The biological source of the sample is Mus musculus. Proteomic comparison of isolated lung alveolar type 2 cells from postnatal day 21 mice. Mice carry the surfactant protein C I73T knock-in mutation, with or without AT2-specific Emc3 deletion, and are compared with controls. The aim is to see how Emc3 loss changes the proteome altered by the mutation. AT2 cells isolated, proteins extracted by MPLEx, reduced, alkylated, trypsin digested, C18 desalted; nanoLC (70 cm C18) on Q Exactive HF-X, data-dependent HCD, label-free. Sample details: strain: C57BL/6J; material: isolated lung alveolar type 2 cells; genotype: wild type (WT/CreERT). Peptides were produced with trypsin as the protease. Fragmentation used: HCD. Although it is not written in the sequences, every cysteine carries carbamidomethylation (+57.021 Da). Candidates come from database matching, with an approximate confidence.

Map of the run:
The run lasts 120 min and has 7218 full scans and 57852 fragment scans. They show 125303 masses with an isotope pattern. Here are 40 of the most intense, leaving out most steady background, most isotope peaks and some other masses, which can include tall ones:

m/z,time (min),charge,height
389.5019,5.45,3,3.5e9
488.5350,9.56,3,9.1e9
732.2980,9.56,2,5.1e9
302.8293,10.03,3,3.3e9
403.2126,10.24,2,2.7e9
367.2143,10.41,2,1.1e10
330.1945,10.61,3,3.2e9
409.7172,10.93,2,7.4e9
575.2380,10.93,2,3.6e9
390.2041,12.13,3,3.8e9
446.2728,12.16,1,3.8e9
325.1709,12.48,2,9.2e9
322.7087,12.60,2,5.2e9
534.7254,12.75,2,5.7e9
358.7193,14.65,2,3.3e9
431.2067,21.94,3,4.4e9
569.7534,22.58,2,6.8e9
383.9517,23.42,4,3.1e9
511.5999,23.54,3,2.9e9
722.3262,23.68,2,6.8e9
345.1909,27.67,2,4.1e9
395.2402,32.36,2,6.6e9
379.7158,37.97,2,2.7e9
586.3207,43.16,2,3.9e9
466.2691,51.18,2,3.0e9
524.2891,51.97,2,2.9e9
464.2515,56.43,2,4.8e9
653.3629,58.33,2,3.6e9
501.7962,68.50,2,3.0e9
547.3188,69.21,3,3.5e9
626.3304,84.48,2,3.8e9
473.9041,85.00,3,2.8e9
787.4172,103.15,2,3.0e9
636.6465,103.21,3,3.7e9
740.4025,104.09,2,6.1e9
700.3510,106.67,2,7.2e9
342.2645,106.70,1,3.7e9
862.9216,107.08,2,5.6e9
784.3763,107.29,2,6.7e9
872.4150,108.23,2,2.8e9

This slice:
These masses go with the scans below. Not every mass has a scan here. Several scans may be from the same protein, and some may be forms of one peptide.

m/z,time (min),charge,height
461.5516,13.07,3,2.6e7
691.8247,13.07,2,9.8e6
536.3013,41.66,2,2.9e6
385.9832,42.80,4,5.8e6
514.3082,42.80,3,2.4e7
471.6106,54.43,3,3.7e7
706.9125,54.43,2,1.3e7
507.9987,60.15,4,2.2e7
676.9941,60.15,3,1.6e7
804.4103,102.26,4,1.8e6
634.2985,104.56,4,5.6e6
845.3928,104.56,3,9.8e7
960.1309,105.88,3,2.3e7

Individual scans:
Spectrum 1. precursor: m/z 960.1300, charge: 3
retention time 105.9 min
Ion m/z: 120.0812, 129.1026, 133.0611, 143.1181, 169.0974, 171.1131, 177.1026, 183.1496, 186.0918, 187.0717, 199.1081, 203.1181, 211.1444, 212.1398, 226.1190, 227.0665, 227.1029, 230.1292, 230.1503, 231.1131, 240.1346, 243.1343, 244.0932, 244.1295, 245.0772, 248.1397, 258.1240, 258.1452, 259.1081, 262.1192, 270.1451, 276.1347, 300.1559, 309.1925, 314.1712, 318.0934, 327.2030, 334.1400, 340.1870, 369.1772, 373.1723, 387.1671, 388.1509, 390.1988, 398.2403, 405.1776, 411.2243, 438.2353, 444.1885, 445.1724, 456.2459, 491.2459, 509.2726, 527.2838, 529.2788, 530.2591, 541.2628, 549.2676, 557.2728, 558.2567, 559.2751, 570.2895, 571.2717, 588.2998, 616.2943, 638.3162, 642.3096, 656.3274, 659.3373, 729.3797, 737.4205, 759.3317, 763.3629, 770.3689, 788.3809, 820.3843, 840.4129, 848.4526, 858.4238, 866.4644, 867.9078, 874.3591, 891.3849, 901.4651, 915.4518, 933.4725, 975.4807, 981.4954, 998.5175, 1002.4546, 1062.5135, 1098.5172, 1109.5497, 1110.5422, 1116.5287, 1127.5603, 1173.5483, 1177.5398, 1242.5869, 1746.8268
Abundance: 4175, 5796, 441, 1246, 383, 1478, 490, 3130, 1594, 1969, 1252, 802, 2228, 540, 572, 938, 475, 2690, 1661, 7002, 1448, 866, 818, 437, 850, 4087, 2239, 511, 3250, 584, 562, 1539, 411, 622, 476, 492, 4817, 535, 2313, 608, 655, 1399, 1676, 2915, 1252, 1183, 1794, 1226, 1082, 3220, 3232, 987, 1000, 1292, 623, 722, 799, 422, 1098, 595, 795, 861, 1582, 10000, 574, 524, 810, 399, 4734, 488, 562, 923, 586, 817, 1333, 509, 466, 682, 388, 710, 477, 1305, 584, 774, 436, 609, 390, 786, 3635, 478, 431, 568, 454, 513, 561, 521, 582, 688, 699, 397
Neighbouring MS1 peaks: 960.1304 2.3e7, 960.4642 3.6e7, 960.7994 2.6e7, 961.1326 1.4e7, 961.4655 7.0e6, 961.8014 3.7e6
Proposed peptide: QFEGLSDDKLGFGLEDEPLEAPTKEN, 0.90
Source protein: Erlin-2 (Erlin2, Q8BFZ9)
Peak identities:
immonium F: 120.0812
y1: 133.0611
internal GL-CO: 143.1181
internal AP: 169.0974
internal GL: 171.1131
internal PL-CO: 183.1496
internal EG: 187.0717
internal PT: 199.1081
internal PL: 211.1444
internal TK-H2O: 212.1398
internal EP: 227.1029
internal TK: 230.1503
internal KE-H2O: 240.1346
internal LE: 243.1343
y2-H2O: 244.0932
internal DK: 244.1295
y2-NH3: 245.0772
a2: 248.1397
b2-H2O: 258.1240
internal KE: 258.1452
b2-NH3: 259.1081
internal GFG: 262.1192
internal APT: 270.1451
b2: 276.1347
internal EGL: 300.1559
internal PTK-H2O: 309.1925
internal LEA: 314.1712
internal SDD: 318.0934
internal PTK: 327.2030
internal FEG: 334.1400
internal EPL: 340.1870
y3-NH3: 373.1723
b3-H2O: 387.1671
b3-NH3: 388.1509
y3: 390.1988
internal APTK: 398.2403
b3: 405.1776
internal PLEA: 411.2243
b4-H2O: 444.1885
b4-NH3: 445.1724
internal PTKE: 456.2459
y4: 491.2459
b5-H2O: 557.2728
b5-NH3: 558.2567
y5-H2O: 570.2895
y5-NH3: 571.2717
y5: 588.2998
y6-NH3: 642.3096
y6: 659.3373
b7-H2O: 759.3317
y7-H2O: 770.3689
y7: 788.3809
b8-H2O: 874.3591
y8: 901.4651
y9-NH3: 981.4954
y9: 998.5175
b9-H2O: 1002.4546
y10-H2O: 1109.5497
b10-NH3: 1116.5287
y10: 1127.5603
b11-NH3: 1173.5483
y11: 1242.5869

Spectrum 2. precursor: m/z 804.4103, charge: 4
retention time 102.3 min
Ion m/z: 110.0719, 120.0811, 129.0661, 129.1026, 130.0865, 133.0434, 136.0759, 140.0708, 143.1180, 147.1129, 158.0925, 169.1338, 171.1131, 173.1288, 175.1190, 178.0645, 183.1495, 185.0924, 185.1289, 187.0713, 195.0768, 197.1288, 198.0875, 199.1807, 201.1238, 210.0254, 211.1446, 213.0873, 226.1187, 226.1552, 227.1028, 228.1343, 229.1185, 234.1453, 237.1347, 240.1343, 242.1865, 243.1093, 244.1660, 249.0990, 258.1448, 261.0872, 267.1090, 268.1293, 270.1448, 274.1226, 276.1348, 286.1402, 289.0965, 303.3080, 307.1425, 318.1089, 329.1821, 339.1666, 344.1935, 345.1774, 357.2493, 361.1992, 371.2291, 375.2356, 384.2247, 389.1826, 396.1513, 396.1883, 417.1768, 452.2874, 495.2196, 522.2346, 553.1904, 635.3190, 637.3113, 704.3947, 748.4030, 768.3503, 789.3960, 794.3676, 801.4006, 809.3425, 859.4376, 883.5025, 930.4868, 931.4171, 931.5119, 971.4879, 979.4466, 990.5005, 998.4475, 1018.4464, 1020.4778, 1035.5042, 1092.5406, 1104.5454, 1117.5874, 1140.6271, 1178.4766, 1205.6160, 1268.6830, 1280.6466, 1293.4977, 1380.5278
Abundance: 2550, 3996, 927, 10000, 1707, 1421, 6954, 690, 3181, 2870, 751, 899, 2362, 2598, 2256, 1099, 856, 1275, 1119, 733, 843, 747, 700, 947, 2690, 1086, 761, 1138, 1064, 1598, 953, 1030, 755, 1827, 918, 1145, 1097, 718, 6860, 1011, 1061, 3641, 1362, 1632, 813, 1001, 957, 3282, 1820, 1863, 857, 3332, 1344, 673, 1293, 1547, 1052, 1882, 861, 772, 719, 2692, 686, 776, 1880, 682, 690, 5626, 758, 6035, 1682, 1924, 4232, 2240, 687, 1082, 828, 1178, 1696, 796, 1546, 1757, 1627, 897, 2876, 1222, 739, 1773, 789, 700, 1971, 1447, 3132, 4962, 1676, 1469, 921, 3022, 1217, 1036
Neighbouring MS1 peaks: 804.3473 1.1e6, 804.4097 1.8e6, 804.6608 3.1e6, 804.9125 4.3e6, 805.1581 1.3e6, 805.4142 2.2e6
Proposed peptide: VADLEHENALLKDEKEYLNNQILCQSK, 0.99
Source protein: Unconventional myosin-Vb (Myo5b, P21271)
Peak identities:
immonium H: 110.0719
y1-H2O: 129.1026
y1-NH3: 130.0865
immonium C(cam): 133.0434
immonium Y: 136.0759
a2: 143.1180
y1: 147.1129
b2: 171.1131
y2: 234.1453
a3: 258.1448
b3-H2O: 268.1293
b3: 286.1402
y3-H2O: 344.1935
y3-NH3: 345.1774
internal EHE: 396.1513
internal DLEH: 495.2196
y4: 522.2346
y5: 635.3190
y6: 748.4030
b14++: 789.3960
b7: 794.3676
y7-NH3: 859.4376
b9: 979.4466
y8: 990.5005
b10: 1092.5406
y9: 1104.5454
b11: 1205.6160

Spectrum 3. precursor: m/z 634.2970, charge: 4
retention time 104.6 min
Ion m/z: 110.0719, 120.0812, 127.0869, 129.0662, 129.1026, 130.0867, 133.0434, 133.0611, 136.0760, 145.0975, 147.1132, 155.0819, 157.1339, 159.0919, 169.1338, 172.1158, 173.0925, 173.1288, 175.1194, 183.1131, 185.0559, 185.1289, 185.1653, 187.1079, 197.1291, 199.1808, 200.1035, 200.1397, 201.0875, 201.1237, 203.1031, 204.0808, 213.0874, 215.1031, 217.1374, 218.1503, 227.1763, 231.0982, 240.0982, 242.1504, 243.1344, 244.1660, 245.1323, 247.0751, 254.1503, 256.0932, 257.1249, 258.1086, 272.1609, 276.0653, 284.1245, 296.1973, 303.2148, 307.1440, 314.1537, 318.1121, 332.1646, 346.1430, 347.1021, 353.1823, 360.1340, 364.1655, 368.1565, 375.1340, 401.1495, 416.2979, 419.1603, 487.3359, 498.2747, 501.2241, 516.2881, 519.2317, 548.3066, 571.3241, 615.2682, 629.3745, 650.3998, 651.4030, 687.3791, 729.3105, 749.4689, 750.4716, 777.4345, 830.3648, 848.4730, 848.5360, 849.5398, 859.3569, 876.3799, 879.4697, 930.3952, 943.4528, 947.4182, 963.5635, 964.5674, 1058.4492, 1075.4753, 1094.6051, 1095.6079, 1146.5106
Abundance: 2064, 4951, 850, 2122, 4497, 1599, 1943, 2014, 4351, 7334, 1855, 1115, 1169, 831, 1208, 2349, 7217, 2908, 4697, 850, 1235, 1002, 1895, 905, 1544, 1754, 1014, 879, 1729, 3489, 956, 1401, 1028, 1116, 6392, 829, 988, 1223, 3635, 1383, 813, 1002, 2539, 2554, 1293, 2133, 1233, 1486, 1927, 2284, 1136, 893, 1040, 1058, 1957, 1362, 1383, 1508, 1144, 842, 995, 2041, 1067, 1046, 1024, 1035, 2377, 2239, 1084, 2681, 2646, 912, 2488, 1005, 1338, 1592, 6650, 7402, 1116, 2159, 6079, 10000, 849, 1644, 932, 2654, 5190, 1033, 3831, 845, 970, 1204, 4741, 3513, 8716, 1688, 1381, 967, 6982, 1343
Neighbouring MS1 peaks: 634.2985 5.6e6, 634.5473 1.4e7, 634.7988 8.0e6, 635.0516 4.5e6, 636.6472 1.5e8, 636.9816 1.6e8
Proposed peptide: MLSLAEQQLVDCAQAFNNHGCK, 0.99
Source protein: Pro-cathepsin H (Ctsh, P49935)
Peak identities:
immonium H: 110.0719
immonium F: 120.0812
y1-H2O: 129.1026
y1-NH3: 130.0867
immonium C(cam): 133.0434
y1: 147.1132
a2: 217.1374
b2: 245.1323
internal SLA-H2O: 254.1503
internal SLA: 272.1609
y2: 307.1440
b3-H2O: 314.1537
b3: 332.1646
internal DCA: 347.1021
internal CAQ: 360.1340
y3: 364.1655
internal VDC: 375.1340
b5-H2O: 498.2747
y4: 501.2241
b5: 516.2881
y5: 615.2682
y6: 729.3105
y7-NH3: 859.3569
y7: 876.3799
y8-NH3: 930.3952
y8: 947.4182
y9-NH3: 1058.4492
y9: 1075.4753
y10: 1146.5106

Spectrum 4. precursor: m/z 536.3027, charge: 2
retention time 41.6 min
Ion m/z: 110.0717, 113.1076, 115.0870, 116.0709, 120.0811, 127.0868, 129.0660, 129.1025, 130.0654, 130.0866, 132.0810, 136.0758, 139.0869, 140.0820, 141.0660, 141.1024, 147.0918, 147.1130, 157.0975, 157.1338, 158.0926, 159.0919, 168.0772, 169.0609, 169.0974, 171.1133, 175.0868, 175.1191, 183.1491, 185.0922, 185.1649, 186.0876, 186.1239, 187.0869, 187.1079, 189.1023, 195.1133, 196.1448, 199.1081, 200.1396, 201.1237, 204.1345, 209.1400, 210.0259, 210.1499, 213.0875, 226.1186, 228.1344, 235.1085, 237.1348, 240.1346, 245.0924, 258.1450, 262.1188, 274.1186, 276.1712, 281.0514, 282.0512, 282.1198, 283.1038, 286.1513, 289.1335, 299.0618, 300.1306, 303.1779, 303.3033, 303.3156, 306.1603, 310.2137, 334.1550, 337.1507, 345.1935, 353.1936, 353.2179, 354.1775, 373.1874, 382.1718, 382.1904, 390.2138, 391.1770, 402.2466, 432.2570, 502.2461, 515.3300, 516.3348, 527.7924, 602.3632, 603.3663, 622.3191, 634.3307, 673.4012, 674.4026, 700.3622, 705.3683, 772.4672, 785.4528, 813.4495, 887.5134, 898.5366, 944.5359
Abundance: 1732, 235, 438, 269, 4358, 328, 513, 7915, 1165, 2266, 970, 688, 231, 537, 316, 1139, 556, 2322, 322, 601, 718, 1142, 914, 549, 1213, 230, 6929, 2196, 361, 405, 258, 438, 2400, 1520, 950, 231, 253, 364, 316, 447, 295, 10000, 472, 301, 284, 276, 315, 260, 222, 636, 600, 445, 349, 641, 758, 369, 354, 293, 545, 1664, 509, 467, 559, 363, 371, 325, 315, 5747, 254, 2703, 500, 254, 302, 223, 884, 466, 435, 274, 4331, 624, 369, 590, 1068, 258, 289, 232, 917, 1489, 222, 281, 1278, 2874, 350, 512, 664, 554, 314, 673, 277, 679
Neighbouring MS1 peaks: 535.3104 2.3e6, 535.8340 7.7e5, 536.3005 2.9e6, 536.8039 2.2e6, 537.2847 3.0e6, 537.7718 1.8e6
Proposed peptide: QGNVASLVQR, 0.90
Source protein: CD2-associated protein (Cd2ap, Q9JLQ0)
Peak identities:
a2: 158.0926
b2-H2O: 168.0772
b2-NH3: 169.0609
y1: 175.1191
b2: 186.0876
b3-H2O: 282.1198
b3-NH3: 283.1038
y2-NH3: 286.1513
b3: 300.1306
y2: 303.1779
b4-NH3: 382.1718
y3: 402.2466
y4: 515.3300
y5: 602.3632
y6: 673.4012
y7: 772.4672

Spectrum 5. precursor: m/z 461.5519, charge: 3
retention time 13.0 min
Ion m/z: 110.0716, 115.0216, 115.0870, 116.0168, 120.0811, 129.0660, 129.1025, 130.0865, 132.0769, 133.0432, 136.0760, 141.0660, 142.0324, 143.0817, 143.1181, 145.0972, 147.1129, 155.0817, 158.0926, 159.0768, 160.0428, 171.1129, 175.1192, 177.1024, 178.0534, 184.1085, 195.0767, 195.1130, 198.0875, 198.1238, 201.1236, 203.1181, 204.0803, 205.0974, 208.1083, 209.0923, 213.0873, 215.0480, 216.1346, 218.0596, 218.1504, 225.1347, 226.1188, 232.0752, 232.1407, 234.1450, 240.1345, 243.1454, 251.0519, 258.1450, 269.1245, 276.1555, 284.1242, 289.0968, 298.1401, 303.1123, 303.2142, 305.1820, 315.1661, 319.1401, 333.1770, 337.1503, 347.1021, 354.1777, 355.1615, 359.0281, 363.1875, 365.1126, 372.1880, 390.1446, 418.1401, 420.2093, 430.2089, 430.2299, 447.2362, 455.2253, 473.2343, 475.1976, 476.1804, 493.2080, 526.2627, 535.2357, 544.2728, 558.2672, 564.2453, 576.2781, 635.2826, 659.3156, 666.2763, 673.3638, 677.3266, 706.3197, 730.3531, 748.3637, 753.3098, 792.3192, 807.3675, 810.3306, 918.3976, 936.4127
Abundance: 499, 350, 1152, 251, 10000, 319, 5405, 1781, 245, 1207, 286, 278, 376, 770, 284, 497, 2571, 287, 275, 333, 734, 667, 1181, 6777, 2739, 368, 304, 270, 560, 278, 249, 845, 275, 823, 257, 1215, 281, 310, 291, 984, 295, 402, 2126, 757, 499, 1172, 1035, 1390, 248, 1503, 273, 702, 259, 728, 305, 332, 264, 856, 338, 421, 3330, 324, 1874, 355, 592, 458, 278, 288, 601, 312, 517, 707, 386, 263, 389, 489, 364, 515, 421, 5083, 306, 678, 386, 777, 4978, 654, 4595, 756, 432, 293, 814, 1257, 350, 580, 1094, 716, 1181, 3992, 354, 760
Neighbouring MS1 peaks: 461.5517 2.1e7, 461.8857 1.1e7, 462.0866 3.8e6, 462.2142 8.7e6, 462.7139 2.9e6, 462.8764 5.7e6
Proposed peptide: GFNKETAAACGEK, 0.99
Source protein: Translin (Tsn, Q62348)
Peak identities:
internal AA-CO: 115.0870
immonium F: 120.0811
y1-H2O: 129.1025
y1-NH3: 130.0865
immonium C(cam): 133.0432
internal AA: 143.0817
y1: 147.1129
a2: 177.1024
internal AC-CO: 204.0803
b2: 205.0974
internal CG: 218.0596
internal AC: 232.0752
internal NK: 243.1454
y2-H2O: 258.1450
y2: 276.1555
internal ACG: 289.0968
internal AAC: 303.1123
y3-H2O: 315.1661
b3: 319.1401
y3: 333.1770
internal CGE: 347.1021
internal NKE-H2O: 354.1777
internal NKE: 372.1880
internal ACGE: 418.1401
b4-NH3: 430.2089
internal KETA: 430.2299
b4: 447.2362
internal NKET: 473.2343
y4-H2O: 475.1976
y4-NH3: 476.1804
y4: 493.2080
b5-H2O: 558.2672
y5: 564.2453
b5: 576.2781
y6: 635.2826
b6-H2O: 659.3156
b6: 677.3266
y7: 706.3197
b7-H2O: 730.3531
b7: 748.3637
y8: 807.3675
y9-H2O: 918.3976
y9: 936.4127

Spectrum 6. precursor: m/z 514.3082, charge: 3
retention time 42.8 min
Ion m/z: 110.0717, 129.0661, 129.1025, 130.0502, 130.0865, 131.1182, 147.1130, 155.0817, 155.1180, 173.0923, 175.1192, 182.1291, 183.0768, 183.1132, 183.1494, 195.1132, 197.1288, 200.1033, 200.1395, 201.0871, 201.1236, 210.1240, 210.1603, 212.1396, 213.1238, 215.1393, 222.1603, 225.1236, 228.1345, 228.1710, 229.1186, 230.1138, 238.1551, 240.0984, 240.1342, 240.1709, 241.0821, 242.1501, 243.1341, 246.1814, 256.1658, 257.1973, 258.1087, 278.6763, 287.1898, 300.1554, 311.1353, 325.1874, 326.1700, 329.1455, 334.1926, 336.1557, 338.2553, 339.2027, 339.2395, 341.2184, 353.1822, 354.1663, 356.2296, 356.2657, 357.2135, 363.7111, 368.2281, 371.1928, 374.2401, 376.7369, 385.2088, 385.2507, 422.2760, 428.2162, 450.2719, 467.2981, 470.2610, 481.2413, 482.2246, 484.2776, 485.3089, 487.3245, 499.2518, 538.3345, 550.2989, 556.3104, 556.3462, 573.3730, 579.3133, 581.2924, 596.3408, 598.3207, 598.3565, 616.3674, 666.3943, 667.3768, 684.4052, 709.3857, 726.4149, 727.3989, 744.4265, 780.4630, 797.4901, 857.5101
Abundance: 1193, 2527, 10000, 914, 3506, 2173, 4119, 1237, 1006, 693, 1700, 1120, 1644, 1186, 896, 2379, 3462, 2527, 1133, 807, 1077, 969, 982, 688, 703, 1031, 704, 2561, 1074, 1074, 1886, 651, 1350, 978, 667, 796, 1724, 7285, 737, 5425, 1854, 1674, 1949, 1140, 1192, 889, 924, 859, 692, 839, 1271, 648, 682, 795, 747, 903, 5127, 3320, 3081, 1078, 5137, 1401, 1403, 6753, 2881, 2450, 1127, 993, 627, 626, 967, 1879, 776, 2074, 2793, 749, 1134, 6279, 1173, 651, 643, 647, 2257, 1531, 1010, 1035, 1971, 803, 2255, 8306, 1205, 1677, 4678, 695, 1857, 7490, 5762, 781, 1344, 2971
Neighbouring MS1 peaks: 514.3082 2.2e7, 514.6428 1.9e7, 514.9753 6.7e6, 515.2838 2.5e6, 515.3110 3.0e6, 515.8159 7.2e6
Proposed peptide: KKVEAQLQELQVK, 0.99
Source protein: Myosin-9 (Myh9, Q8VDD5)
Peak identities:
b2++: 129.1025
y1-NH3: 130.0865
y1: 147.1130
internal EA-CO: 173.0923
internal EA-H2O: 183.0768
internal AQ: 200.1033
internal QV-CO: 200.1395
internal EA: 201.0871
internal VE-CO: 201.1236
internal EL-CO: 215.1393
internal EL-H2O: 225.1236
internal QV: 228.1345
y2-H2O: 228.1710
internal VE: 229.1186
internal QE-CO: 230.1138
internal QE-H2O: 240.0984
b2-NH3: 240.1709
internal QL: 242.1501
internal EL: 243.1341
y2: 246.1814
b2: 257.1973
internal QE: 258.1087
b5++: 278.6763
internal VEA: 300.1554
internal EAQ-H2O: 311.1353
internal EAQ: 329.1455
b6-NH3++: 334.1926
b3-H2O: 338.2553
b3-NH3: 339.2395
internal LQV: 341.2184
internal LQE-H2O: 353.1822
y3-H2O: 356.2296
b3: 356.2657
y3-NH3: 357.2135
y6-H2O++: 363.7111
internal LQE: 371.1928
y3: 374.2401
internal VEAQ: 428.2162
b4-H2O: 467.2981
internal ELQV: 470.2610
y8-H2O++: 484.2776
b4: 485.3089
y4: 487.3245
internal QLQE: 499.2518
b5-H2O: 538.3345
b5: 556.3462
y5-H2O: 598.3565
y5: 616.3674
b6-H2O: 666.3943
b6-NH3: 667.3768
b6: 684.4052
y6-H2O: 726.4149
y6-NH3: 727.3989
y6: 744.4265
b7-NH3: 780.4630
b7: 797.4901
y7: 857.5101

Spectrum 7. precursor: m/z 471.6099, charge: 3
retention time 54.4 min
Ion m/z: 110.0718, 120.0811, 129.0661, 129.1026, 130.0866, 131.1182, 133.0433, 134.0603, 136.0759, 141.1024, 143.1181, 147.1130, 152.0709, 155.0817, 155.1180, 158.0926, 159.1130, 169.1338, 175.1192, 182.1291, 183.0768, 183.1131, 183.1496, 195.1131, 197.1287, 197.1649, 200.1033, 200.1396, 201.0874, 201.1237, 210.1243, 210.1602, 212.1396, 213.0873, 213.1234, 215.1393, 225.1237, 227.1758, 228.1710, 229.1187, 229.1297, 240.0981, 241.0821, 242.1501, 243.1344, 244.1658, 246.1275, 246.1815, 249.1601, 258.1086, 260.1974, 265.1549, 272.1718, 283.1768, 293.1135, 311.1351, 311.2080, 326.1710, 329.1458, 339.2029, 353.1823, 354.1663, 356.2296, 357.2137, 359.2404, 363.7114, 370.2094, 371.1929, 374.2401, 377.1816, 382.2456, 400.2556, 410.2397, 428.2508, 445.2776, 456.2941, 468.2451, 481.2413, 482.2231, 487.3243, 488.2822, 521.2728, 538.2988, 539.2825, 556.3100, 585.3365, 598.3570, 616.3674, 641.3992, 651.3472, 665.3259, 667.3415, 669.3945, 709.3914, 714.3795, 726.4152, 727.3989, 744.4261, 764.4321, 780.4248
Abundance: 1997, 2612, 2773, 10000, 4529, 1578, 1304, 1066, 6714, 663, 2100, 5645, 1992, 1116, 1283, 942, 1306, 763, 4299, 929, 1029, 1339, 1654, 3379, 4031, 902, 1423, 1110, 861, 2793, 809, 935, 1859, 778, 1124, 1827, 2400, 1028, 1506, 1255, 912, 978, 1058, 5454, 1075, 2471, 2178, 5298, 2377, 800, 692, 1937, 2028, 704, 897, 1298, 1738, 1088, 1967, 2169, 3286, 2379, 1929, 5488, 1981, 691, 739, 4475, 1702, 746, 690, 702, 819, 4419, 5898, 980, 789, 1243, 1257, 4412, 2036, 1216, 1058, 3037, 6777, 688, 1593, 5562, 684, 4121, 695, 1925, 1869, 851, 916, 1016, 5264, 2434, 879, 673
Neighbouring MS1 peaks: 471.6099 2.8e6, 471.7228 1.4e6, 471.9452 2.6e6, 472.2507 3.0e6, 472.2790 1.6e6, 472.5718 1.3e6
Against scan 6, the neutral mass is about 128.09 Da lighter. Recurring here: scan 6's y1, y2, y3, y4, y5 and y6. Shifted by that mass: scan 6's b3 to 228.1710 (b2 here), b4 to 357.2137 (b3 here), b5 to 428.2508 (b4 here), b6 to 556.3100 (b5 here), b7 to 669.3945 (b6 here).
Proposed peptide: KVEAQLQELQVK, 0.99
Source protein: Myosin-9 (Myh9, Q8VDD5)
Peak identities:
y1-H2O: 129.1026
y1-NH3: 130.0866
y1: 147.1130
b2-H2O: 210.1602
b2: 228.1710
y4++: 244.1658
y2: 246.1815
internal EAQ-H2O: 311.1351
internal EAQ: 329.1458
b3-H2O: 339.2029
internal LQE-H2O: 353.1823
y3-H2O: 356.2296
b3: 357.2137
y6-H2O++: 363.7114
internal QLQ: 370.2094
internal LQE: 371.1929
y3: 374.2401
a4: 400.2556
b4-H2O: 410.2397
b4: 428.2508
y4: 487.3243
b5-H2O: 538.2988
b5-NH3: 539.2825
b5: 556.3100
y5-H2O: 598.3570
y5: 616.3674
a6: 641.3992
b6: 669.3945
y6-H2O: 726.4152
y6-NH3: 727.3989
y6: 744.4261
b7-NH3: 780.4248

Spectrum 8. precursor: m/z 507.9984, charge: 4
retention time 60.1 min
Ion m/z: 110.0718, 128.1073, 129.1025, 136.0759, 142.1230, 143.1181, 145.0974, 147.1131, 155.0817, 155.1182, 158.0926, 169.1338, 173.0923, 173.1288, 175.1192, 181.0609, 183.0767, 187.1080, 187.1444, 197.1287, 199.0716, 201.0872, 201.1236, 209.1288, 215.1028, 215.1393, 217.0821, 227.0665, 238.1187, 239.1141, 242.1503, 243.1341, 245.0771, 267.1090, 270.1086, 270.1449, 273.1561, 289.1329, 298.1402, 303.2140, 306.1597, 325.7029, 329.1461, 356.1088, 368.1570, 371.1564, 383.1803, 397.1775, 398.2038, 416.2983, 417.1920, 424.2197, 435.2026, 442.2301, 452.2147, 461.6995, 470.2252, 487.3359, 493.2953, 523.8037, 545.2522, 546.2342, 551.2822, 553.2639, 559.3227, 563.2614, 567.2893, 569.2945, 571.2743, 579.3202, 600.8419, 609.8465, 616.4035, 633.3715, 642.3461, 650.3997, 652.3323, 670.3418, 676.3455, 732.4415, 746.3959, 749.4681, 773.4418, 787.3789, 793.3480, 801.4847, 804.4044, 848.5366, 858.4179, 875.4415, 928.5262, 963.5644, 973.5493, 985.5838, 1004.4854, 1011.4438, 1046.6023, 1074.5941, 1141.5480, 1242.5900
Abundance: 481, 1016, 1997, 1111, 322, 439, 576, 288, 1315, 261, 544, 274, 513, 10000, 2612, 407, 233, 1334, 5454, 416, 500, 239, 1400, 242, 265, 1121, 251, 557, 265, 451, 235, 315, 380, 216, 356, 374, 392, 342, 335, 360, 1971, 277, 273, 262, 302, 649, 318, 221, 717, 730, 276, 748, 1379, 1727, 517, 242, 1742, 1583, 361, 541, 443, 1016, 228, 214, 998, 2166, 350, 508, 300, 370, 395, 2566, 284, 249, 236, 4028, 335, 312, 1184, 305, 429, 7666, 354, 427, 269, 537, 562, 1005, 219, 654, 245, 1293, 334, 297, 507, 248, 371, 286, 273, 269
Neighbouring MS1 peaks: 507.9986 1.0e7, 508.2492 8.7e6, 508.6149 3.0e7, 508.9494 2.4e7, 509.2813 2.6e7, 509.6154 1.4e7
Proposed peptide: TLEDEAKTHEAQIQEMR, 0.99
Source protein: Myosin-9 (Myh9, Q8VDD5)
Peak identities:
immonium H: 110.0718
y1-NH3: 158.0926
y1: 175.1192
a2: 187.1444
b2-H2O: 197.1287
b2: 215.1393
y2-NH3: 289.1329
y2: 306.1597
internal EAQ: 329.1461
internal THE: 368.1570
y3-H2O: 417.1920
y3: 435.2026
internal EAQI: 442.2301
y4-H2O: 545.2522
y4-NH3: 546.2342
y4: 563.2614
y9++: 571.2743
y5: 676.3455
b7: 787.3789
y6: 804.4044
y7-NH3: 858.4179
y7: 875.4415
y8: 1004.4854
y9: 1141.5480
y10: 1242.5900

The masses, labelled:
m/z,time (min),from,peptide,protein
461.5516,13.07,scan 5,GFNKETAAACGEK,Tsn
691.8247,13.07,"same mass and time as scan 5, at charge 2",GFNKETAAACGEK,Tsn
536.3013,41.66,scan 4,QGNVASLVQR,Cd2ap
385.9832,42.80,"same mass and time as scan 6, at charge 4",KKVEAQLQELQVK,Myh9
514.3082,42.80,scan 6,KKVEAQLQELQVK,Myh9
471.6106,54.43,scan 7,KVEAQLQELQVK,Myh9
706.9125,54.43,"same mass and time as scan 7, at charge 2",KVEAQLQELQVK,Myh9
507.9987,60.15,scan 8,TLEDEAKTHEAQIQEMR,Myh9
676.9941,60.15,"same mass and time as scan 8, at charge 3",TLEDEAKTHEAQIQEMR,Myh9
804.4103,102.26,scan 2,VADLEHENALLKDEKEYLNNQILCQSK,Myo5b
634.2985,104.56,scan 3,MLSLAEQQLVDCAQAFNNHGCK,Ctsh
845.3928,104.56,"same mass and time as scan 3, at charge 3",MLSLAEQQLVDCAQAFNNHGCK,Ctsh
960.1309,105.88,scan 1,QFEGLSDDKLGFGLEDEPLEAPTKEN,Erlin2

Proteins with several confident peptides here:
- Scans 6, 7 and 8: 3 peptides of Myosin-9 (Myh9, Q8VDD5). These scans cover residues 1175-1191 and 1248-1260 of its 1960 residues.